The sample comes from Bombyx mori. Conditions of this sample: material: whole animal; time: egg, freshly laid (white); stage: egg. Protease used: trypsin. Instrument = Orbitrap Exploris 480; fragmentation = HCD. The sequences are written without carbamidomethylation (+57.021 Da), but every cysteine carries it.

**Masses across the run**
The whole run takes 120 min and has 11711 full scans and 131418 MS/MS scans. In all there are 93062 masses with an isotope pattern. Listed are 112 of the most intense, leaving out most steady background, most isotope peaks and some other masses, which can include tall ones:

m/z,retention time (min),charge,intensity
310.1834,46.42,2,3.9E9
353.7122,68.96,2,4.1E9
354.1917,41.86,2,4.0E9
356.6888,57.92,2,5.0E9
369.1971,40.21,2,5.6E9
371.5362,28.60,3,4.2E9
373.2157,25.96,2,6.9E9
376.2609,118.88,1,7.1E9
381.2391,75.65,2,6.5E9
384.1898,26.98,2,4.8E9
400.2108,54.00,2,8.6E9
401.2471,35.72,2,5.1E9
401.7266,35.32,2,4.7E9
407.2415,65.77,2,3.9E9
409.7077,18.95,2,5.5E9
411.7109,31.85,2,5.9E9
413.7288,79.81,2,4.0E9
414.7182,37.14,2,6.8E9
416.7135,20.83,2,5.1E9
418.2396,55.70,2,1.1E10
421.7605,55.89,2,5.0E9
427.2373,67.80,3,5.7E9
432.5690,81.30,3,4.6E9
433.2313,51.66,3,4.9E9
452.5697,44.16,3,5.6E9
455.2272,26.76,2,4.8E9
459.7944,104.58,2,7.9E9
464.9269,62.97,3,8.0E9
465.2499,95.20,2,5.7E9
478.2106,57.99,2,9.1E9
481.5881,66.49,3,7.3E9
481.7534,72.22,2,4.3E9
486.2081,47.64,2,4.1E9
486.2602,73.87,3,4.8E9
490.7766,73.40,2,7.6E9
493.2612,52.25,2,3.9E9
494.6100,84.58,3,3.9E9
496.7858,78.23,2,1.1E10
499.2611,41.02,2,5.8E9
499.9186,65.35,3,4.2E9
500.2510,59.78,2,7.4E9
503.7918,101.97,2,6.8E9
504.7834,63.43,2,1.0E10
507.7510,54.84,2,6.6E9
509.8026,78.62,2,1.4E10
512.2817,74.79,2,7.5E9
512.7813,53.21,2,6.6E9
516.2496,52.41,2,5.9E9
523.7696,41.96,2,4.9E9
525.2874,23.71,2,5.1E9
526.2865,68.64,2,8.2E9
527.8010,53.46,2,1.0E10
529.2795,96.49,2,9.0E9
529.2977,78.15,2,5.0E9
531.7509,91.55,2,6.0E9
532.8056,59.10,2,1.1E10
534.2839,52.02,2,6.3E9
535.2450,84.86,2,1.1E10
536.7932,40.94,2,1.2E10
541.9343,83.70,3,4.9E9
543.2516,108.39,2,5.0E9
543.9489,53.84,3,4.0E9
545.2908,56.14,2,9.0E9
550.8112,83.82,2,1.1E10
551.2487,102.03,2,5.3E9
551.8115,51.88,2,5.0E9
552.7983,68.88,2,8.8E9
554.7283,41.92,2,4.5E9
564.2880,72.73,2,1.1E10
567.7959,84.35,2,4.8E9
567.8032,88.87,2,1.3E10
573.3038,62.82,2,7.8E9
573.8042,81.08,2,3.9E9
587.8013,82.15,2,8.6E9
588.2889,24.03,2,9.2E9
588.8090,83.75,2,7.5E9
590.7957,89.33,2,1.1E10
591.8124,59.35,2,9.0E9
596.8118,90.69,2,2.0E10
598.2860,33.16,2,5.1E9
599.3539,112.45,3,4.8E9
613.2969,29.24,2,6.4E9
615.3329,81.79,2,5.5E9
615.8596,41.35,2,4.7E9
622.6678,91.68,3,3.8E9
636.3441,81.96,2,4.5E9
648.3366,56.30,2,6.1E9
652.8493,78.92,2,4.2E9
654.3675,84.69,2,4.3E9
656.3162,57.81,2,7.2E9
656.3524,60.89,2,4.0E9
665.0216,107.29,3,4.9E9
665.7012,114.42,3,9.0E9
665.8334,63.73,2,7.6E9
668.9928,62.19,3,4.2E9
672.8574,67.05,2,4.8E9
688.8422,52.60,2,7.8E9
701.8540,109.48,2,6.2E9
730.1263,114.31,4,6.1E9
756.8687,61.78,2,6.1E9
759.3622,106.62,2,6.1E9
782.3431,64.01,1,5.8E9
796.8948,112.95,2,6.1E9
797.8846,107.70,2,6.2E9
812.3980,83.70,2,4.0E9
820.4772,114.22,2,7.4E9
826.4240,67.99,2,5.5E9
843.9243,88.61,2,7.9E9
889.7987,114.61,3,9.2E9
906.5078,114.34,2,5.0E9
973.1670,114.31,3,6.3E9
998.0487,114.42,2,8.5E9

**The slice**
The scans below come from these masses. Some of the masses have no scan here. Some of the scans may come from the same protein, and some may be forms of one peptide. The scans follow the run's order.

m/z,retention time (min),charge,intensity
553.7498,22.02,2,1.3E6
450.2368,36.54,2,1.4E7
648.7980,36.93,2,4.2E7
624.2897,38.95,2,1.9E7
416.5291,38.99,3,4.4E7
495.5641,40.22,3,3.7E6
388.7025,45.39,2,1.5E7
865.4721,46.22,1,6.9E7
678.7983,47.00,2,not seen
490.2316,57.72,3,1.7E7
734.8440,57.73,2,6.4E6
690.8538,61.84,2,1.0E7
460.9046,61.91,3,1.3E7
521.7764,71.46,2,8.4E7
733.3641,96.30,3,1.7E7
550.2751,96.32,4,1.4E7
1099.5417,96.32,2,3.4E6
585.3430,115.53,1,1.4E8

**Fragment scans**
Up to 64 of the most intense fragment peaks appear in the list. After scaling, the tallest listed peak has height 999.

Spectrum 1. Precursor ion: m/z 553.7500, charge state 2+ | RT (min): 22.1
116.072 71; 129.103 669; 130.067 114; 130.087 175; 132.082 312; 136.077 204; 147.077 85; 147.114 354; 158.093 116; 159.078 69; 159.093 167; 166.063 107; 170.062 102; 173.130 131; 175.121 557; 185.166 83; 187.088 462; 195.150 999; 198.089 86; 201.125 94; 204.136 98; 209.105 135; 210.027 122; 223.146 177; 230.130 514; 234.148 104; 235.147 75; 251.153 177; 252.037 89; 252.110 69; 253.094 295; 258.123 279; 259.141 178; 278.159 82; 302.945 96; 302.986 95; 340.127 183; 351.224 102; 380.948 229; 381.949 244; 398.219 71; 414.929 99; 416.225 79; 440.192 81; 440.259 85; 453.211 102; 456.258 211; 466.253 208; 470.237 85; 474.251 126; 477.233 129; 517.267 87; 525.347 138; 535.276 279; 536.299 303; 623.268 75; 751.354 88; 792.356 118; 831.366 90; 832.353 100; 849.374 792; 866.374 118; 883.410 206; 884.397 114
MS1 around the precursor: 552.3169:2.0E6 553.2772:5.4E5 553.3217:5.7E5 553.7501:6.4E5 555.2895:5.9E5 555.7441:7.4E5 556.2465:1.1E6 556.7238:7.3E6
Marked peaks: y1 147.114; y4 477.233; y7 792.356; y8 849.374; b2 258.123; y1-H2O 129.103; y1-NH3 130.087; y8-H2O 831.366; y8-NH3 832.353; a2 230.130; imm W 159.093
Leading candidate: AWGSNNSNEK, probability 90%
Source protein: Paralytic peptide binding protein 2 (PPBP2, B5BSX5)

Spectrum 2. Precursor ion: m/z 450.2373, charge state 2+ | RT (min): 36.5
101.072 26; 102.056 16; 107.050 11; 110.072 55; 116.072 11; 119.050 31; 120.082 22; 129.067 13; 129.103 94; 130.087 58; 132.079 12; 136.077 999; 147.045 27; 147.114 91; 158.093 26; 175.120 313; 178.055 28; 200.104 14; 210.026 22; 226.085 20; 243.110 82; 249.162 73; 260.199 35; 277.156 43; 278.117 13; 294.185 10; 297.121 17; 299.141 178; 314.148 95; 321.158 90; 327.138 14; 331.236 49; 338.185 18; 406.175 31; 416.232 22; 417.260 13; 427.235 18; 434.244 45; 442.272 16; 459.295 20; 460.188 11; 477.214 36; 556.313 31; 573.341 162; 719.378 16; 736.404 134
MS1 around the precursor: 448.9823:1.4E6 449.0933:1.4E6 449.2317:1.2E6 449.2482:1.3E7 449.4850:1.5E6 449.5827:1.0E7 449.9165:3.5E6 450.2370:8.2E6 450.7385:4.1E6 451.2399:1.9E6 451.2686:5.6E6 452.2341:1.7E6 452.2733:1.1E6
Marked peaks: y1 147.114; y2 260.199; y3 331.236; y4 459.295; y5 573.341; y6 736.404; b2 327.138; y1-H2O 129.103; y1-NH3 130.087; y4-NH3 442.272; y5-NH3 556.313; y6-NH3 719.378; a2 299.141; int. QA 200.104; int. NQ 243.110; int. YN 278.117; int. NQA 314.148; int. YNQ 406.175; int. NQAL 427.235; int. YNQA 477.214; imm Q 101.072; imm Y 136.077
Leading candidate: YYNQALK, probability 99%
Source protein: Paralytic peptide binding protein 2 (PPBP2, B5BSX5)

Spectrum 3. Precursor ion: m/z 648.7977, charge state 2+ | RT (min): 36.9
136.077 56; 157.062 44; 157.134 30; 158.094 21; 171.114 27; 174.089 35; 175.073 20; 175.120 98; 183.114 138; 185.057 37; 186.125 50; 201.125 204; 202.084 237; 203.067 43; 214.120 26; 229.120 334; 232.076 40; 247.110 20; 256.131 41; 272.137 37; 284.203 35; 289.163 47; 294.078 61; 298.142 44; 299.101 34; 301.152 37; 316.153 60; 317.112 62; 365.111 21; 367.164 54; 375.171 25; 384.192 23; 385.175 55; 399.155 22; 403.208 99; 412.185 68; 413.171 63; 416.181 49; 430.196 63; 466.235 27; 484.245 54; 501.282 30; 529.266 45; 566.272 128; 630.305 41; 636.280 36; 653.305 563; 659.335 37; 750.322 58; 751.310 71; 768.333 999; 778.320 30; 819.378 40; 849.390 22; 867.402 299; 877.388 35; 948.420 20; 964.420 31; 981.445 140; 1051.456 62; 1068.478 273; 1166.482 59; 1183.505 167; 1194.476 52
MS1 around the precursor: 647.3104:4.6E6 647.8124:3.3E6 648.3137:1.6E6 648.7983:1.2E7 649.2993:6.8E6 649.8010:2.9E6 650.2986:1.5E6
Marked peaks: y1 175.120; y2 289.163; y3 403.208; y4 566.272; y5 653.305; y6 768.333; y7 867.402; y8 981.445; y9 1068.478; y10 1183.505; b2 229.120; b3 316.153; b4 430.196; b5 529.266; y1-NH3 158.094; y2-NH3 272.137; y5-NH3 636.280; y6-H2O 750.322; y6-NH3 751.310; y7-H2O 849.390; y8-NH3 964.420; y9-NH3 1051.456; y10-NH3 1166.482; b3-H2O 298.142; b4-H2O 412.185; b4-NH3 413.171; a2 201.125; int. SN-CO 174.089; int. DS-CO 175.073; int. DS-H2O 185.057; int. NV-CO 186.125; int. SN 202.084; int. DS 203.067; int. NV 214.120; int. DSN-H2O 299.101; int. SNV 301.152; int. DSN 317.112; int. DSNV 416.181; imm Y 136.077
Leading candidate: LDSNVDSYNNR, probability 99%
Source protein: Paralytic peptide binding protein 2 (PPBP2, B5BSX5)

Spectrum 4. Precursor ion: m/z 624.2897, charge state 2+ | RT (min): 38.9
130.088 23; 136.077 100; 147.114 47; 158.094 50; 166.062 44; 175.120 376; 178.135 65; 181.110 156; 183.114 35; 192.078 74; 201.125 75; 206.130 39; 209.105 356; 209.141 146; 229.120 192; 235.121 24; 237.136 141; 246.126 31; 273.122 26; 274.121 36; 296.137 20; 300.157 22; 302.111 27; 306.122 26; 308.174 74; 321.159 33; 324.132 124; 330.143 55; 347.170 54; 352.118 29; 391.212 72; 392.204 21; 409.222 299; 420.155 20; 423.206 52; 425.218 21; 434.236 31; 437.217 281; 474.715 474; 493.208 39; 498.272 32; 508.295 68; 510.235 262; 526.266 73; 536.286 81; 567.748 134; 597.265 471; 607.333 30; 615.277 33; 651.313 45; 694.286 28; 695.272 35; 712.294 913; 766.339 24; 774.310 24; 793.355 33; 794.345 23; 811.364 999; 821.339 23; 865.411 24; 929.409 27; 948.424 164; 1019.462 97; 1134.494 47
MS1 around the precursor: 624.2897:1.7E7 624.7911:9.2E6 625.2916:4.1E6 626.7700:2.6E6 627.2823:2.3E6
Marked peaks: y1 175.120; y3 347.170; y4 510.235; y5 597.265; y6 712.294; y7 811.364; y8 948.424; y8++ 474.715; y9 1019.462; y10 1134.494; y10++ 567.748; b2 229.120; b3 300.157; b4 437.217; b5 536.286; b6 651.313; y1-NH3 158.094; y2-NH3 273.122; y3-NH3 330.143; y4-NH3 493.208; y6-H2O 694.286; y6-NH3 695.272; y7-H2O 793.355; a2 201.125; a4 409.222; a5 508.295; int. AH-CO 181.110; int. AH 209.105; int. HV-CO 209.141; int. HV 237.136; int. AHV 308.174; int. DAH 324.132; imm Y 136.077
Leading candidate: LDAHVDSYGDR, probability 99%
Source protein: Paralytic peptide binding protein 2 (PPBP2, B5BSX5)

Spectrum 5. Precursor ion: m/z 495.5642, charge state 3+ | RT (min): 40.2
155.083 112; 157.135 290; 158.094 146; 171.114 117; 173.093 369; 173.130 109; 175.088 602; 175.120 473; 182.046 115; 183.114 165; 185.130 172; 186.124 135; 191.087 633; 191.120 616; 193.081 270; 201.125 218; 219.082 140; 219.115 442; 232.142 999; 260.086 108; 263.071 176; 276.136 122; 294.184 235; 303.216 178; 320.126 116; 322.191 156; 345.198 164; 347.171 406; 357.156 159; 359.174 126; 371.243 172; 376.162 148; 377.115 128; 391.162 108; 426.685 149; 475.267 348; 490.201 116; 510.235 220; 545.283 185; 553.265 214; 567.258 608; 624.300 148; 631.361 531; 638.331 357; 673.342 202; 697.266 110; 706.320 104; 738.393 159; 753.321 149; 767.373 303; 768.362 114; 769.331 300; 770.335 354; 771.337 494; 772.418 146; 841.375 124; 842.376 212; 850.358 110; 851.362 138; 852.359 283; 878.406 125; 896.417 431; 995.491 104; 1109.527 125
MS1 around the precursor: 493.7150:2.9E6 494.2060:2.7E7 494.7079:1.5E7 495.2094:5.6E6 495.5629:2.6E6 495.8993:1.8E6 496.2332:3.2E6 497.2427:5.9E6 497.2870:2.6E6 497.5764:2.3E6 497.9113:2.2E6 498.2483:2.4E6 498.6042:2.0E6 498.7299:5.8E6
Marked peaks: y2 303.216; y4 475.267; y5 638.331; y6 767.373; y7 896.417; y8 995.491; y9 1109.527; b4 490.201; y7-H2O 878.406; a2 201.125
Leading candidate: LDM[Oxidation]NVEEYGDRK, probability 90%
Source protein: Paralytic peptide binding protein 2 (PPBP2, B5BSX5)

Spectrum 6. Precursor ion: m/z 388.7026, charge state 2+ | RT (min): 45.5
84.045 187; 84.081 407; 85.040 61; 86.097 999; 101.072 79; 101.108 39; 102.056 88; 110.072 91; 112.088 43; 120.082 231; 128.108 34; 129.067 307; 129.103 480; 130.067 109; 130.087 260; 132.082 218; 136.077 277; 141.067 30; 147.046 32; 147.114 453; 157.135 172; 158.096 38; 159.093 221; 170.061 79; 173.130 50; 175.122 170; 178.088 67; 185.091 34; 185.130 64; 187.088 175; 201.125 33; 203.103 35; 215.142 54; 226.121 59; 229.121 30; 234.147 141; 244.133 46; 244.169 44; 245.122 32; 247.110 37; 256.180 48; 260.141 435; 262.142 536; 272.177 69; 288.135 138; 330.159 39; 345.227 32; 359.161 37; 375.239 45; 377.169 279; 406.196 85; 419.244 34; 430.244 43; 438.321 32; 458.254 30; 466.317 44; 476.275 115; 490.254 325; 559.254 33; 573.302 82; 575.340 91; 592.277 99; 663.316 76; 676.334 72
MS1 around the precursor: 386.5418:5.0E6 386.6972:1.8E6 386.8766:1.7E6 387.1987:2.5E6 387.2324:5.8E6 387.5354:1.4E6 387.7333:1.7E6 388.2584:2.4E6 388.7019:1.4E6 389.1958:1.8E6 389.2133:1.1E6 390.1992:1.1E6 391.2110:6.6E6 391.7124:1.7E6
Marked peaks: y1 147.114; y2 234.147; y4 406.196; y5 592.277; y6 663.316; b2 185.130; y1-H2O 129.103; y1-NH3 130.087; a2 157.135; imm K-NH3 84.081; imm L/I 86.097; imm K 101.108; imm W 159.093
Leading candidate: LAWGDSK, probability 98%
Source protein: Paralytic peptide binding protein 2 (PPBP2, B5BSX5)

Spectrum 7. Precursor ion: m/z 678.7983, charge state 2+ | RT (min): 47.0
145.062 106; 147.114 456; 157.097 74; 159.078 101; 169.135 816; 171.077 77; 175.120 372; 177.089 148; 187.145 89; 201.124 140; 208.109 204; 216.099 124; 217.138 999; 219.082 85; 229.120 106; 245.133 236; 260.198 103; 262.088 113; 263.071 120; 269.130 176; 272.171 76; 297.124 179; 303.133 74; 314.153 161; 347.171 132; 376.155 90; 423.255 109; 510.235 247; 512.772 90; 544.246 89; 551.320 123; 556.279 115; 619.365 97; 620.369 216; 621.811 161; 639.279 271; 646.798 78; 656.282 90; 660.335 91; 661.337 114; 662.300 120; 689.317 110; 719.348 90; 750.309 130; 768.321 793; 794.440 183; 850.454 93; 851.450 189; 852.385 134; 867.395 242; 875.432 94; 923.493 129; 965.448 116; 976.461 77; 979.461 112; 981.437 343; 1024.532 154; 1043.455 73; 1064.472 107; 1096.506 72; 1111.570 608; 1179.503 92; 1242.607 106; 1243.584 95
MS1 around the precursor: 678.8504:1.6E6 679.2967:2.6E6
Compared with scan 5, the neutral mass is about 128.09 Da lighter. Shifted by that mass: scan 5's y4 to 347.171 (y3 here), y5 to 510.235 (y4 here), y6 to 639.279 (y5 here), y7 to 768.321 (y6 here), y8 to 867.395 (y7 here).
Marked peaks: y1 175.120; y3 347.171; y4 510.235; y5 639.279; y6 768.321; y7 867.395; y8 981.437; b2 229.120; b3 376.155; y6-H2O 750.309; y9-CH4SO 1064.472; y10-CH4SO 1179.503; a2 201.124; precursor-CH4SO++ 646.798
Leading candidate: LDM[Oxidation]NVEEYGDR, probability 90%
Source protein: Paralytic peptide binding protein 2 (PPBP2, B5BSX5)
Probably co-isolated: IMSTEDKQYLK, charge 2, m/z 678.35; its peaks: y1 147.114; b2 245.133; y2 260.198; y4 551.320; y7 923.493; y8 1024.532; b9 1096.506; y9 1111.570; y10 1242.607

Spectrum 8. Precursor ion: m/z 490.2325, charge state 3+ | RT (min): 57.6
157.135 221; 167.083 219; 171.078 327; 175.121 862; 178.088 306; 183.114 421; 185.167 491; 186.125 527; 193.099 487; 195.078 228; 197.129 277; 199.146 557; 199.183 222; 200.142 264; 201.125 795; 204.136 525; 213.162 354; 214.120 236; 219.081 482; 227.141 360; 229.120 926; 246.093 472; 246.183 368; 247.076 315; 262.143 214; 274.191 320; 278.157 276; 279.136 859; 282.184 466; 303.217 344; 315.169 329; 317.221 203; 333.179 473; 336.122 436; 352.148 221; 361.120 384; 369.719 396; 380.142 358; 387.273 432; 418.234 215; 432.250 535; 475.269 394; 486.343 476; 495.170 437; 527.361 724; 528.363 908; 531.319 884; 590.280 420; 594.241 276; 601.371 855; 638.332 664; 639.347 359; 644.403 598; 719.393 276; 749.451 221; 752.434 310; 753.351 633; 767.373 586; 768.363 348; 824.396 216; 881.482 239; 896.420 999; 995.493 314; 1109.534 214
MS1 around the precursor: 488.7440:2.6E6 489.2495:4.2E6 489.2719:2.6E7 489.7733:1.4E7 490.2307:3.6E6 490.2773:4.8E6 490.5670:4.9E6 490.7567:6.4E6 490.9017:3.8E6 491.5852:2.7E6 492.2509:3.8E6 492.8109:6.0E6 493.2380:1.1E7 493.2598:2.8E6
Compared with scan 5, the neutral mass is about 16.00 Da lighter. Recurring here: scan 5's y2, y4, y5, y6, y7, y8 and y9.
Marked peaks: y2 303.217; y4 475.269; y5 638.332; y6 767.373; y7 896.420; y8 995.493; y9 1109.534; b2 229.120; a2 201.125
Leading candidate: LDMNVEEYGDRK, probability 99%
Source protein: Paralytic peptide binding protein 2 (PPBP2, B5BSX5)

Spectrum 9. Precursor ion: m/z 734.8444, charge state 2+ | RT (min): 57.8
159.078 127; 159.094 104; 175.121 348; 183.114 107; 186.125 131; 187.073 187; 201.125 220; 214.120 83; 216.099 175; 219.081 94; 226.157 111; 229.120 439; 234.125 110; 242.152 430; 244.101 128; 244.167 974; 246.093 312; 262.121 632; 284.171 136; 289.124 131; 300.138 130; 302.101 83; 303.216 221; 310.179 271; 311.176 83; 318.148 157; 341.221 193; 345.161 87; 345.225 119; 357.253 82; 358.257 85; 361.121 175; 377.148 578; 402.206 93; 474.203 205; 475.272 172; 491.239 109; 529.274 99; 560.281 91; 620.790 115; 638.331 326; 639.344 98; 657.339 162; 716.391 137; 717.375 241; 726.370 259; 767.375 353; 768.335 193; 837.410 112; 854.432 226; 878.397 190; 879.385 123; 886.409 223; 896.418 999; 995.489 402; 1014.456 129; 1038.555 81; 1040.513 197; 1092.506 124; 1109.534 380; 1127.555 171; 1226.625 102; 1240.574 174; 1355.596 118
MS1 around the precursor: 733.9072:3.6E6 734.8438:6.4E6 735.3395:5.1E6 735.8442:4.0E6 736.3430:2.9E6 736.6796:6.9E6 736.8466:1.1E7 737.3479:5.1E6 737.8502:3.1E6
The same neutral mass as scan 8, at another charge and at about the same time. Shared peaks include scan 8's b2, y2, y5, y6, y7, y8 and y9.
Marked peaks: y2 303.216; y5 638.331; y6 767.375; y7 896.418; y8 995.489; y9 1109.534; y10 1240.574; y10++ 620.790; y11 1355.596; b2 229.120; b4 474.203; y7-NH3 879.385; y9-NH3 1092.506; a2 201.125; int. MNV 345.161; int. DMN 361.121
Leading candidate: LDMNVEEYGDRK, probability 99%
Source protein: Paralytic peptide binding protein 2 (PPBP2, B5BSX5)

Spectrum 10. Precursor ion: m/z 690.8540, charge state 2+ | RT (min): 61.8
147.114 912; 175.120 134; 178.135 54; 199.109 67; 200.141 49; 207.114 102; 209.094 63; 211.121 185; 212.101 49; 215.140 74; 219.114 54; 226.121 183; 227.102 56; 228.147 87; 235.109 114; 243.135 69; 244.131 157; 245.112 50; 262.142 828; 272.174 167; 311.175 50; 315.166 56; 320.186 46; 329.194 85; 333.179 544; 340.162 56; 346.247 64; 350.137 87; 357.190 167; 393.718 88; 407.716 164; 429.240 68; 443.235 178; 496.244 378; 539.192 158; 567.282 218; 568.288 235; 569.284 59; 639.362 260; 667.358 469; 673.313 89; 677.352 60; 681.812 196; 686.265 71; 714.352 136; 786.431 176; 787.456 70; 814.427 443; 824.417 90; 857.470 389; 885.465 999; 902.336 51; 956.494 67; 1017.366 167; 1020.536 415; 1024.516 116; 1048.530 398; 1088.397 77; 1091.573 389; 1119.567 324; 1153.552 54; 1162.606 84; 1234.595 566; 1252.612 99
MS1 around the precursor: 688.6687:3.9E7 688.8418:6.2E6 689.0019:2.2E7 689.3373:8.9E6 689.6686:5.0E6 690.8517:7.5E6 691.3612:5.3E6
Marked peaks: y1 147.114; y2 262.142; y3 333.179; y4 496.244; y5 567.282; y6 714.352; y9 1024.516; y10 1153.552; b2 228.147; b3 357.190; b5 568.288; b6 667.358; b7 814.427; b7++ 407.716; b8 885.465; b8++ 443.235; b9 1048.530; b10 1119.567; b11 1234.595; y2-H2O 244.131; y2-NH3 245.112; y3-H2O 315.166; b2-NH3 211.121; b3-NH3 340.162; a3 329.194; a6 639.362; a7 786.431; a8 857.470; a9 1020.536; a10 1091.573; int. EP-CO 199.109; int. AY-CO 207.114; int. EP-H2O 209.094; int. FA 219.114; int. EP 227.102; int. AY 235.109; int. PNV 311.175; int. YAD 350.137
Leading candidate: AREPNVFAYADK, probability 99%
Source protein: Paralytic peptide binding protein 2 (PPBP2, B5BSX5)

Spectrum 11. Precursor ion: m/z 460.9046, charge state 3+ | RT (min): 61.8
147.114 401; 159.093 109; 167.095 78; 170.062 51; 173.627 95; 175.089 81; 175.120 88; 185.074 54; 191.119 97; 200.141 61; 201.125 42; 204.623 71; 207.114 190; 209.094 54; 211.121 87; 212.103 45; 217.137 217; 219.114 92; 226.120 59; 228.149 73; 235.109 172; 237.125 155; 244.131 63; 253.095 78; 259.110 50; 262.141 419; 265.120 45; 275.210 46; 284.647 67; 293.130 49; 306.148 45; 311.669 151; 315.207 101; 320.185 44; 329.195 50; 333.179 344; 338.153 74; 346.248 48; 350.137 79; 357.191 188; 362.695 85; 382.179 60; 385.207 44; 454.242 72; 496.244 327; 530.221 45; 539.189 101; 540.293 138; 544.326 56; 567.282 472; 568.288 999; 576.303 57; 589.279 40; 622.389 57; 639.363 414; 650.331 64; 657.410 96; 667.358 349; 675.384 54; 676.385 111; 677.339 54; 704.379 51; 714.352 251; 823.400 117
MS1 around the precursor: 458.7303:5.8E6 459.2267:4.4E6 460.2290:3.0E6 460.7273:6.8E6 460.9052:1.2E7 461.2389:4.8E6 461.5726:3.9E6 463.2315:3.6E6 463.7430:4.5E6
The same neutral mass as scan 10, at another charge and at about the same time. Recurring here: that scan's b5, b6, y1, y2, y3, y4, y5 and y6.
Marked peaks: y1 147.114; y2 262.141; y3 333.179; y3++ 167.095; y4 496.244; y5 567.282; y6 714.352; b2 228.149; b3 357.191; b4 454.242; b5 568.288; b5++ 284.647; b6 667.358; y2-H2O 244.131; b2-NH3 211.121; b4-NH3++ 219.114; b6-NH3 650.331; a3 329.195; a5 540.293; a6 639.363; int. AY-CO 207.114; int. PN 212.103; int. AY 235.109; int. AYA 306.148; int. YAD 350.137; int. FAY 382.179
Leading candidate: AREPNVFAYADK, probability 99%
Source protein: Paralytic peptide binding protein 2 (PPBP2, B5BSX5)

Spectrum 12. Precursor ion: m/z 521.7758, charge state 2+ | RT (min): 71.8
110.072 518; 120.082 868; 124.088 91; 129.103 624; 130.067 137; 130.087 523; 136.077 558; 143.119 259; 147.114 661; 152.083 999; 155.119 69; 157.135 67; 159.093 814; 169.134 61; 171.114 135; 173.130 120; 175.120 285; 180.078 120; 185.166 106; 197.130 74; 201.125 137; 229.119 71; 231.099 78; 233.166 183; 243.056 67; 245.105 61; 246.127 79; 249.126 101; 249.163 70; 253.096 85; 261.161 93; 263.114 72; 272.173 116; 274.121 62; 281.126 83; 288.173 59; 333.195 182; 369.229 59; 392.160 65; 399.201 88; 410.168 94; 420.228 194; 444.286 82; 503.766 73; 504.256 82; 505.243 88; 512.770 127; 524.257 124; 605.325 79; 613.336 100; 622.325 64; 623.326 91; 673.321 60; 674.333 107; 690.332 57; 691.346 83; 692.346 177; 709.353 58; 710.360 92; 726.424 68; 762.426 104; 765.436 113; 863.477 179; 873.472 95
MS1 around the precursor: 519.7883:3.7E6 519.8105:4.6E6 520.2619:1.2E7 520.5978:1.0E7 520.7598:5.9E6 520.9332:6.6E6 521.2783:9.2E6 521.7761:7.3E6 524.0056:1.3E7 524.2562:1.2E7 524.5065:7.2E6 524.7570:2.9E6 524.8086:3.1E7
Marked peaks: y1 147.114; y2 333.195; y3 420.228; b2 231.099; b4 524.257; b5 623.326; b6 710.360; y1-H2O 129.103; y1-NH3 130.087; b5-H2O 605.325; b6-H2O 692.346; precursor-H2O++ 512.770; imm H 110.072; imm W 159.093
Leading candidate: [Acetyl]-TSHRVSWK, probability 85%
Source protein: Paralytic peptide binding protein 2 (PPBP2, B5BSX5)

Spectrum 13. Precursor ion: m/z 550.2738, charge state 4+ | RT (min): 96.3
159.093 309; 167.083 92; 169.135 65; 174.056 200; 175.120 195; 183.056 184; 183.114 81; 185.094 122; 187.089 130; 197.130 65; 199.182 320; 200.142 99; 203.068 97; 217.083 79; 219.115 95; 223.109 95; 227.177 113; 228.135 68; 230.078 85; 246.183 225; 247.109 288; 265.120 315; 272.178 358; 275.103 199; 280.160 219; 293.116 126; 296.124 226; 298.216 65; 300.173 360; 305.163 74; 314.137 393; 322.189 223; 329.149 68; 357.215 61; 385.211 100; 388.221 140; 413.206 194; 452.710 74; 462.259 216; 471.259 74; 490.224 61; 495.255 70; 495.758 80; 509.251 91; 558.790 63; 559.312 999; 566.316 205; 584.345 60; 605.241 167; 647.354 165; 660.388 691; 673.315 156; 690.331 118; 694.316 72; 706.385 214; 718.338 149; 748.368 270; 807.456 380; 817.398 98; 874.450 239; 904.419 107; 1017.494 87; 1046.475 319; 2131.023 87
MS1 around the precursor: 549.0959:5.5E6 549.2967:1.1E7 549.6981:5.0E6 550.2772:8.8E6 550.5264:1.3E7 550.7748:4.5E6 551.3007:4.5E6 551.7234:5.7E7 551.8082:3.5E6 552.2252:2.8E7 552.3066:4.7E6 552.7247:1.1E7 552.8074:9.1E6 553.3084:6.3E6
Marked peaks: y2 246.183; y4 462.259; y5 559.312; y5++ 280.160; y6 706.385; b2 300.173; b8 904.419; b8++ 452.710; b9 1017.494; b9++ 509.251; b10++ 558.790; b12++ 673.315; y3-H2O 357.215; a2 272.178; int. PSE-H2O 296.124; int. PSE 314.137; int. VND 329.149; int. PSEV 413.206; imm W 159.093
Leading candidate: LWSAGHHDIVNDFFPSEVK, probability 99%
Source protein: Paralytic peptide binding protein 2 (PPBP2, B5BSX5)

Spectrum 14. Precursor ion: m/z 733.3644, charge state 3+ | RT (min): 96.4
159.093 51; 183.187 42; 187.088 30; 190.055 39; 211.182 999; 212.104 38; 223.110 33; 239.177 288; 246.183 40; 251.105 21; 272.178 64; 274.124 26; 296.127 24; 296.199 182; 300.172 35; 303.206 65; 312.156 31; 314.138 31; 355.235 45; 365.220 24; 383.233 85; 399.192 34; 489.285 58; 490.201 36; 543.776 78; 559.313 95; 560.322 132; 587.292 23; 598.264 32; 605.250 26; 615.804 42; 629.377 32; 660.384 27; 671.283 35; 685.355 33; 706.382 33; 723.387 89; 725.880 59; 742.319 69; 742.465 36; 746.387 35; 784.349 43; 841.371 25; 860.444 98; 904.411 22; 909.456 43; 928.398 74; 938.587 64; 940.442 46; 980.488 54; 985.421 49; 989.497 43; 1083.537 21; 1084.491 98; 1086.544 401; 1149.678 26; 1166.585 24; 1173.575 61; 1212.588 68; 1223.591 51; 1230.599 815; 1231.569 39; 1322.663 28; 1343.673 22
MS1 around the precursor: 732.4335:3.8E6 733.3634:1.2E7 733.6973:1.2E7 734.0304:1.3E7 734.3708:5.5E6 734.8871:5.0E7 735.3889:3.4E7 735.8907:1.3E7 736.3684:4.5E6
Same neutral mass as scan 13, at another charge and at about the same time. Shared peaks include that scan's b2, b8, y2, y5 and y6.
Marked peaks: y2 246.183; y5 559.313; y6 706.382; b2 300.172; b8 904.411; b11 1230.599; b11++ 615.804; b11-H2O 1212.588; a2 272.178; int. PSE-H2O 296.127; int. PSE 314.138; imm W 159.093
Leading candidate: LWSAGHHDIVNDFFPSEVK, probability 90%
Source protein: Paralytic peptide binding protein 2 (PPBP2, B5BSX5)

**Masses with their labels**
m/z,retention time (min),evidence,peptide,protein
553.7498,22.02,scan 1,AWGSNNSNEK,PPBP2
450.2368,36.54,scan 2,YYNQALK,PPBP2
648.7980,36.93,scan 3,LDSNVDSYNNR,PPBP2
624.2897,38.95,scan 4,LDAHVDSYGDR,PPBP2
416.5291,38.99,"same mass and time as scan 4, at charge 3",LDAHVDSYGDR,PPBP2
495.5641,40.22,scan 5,LDM[Oxidation]NVEEYGDRK,PPBP2
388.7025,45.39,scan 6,LAWGDSK,PPBP2
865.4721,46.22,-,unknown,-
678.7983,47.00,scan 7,LDM[Oxidation]NVEEYGDR,PPBP2
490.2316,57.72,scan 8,LDMNVEEYGDRK,PPBP2
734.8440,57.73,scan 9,LDMNVEEYGDRK,PPBP2
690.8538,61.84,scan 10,AREPNVFAYADK,PPBP2
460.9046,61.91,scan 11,AREPNVFAYADK,PPBP2
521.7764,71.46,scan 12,[Acetyl]-TSHRVSWK,PPBP2
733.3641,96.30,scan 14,LWSAGHHDIVNDFFPSEVK,PPBP2
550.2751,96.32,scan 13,LWSAGHHDIVNDFFPSEVK,PPBP2
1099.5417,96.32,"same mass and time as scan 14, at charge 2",LWSAGHHDIVNDFFPSEVK,PPBP2
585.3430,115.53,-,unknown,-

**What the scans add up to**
- Scans 1, 2, 3, 4, 5, 6, 7, 8, 9, 10, 11, 12, 13 and 14: 10 peptides of Paralytic peptide binding protein 2 (PPBP2, B5BSX5). These scans cover residues 233-263, 277-301, 304-311, 336-357 and 387-397 of its 421 residues.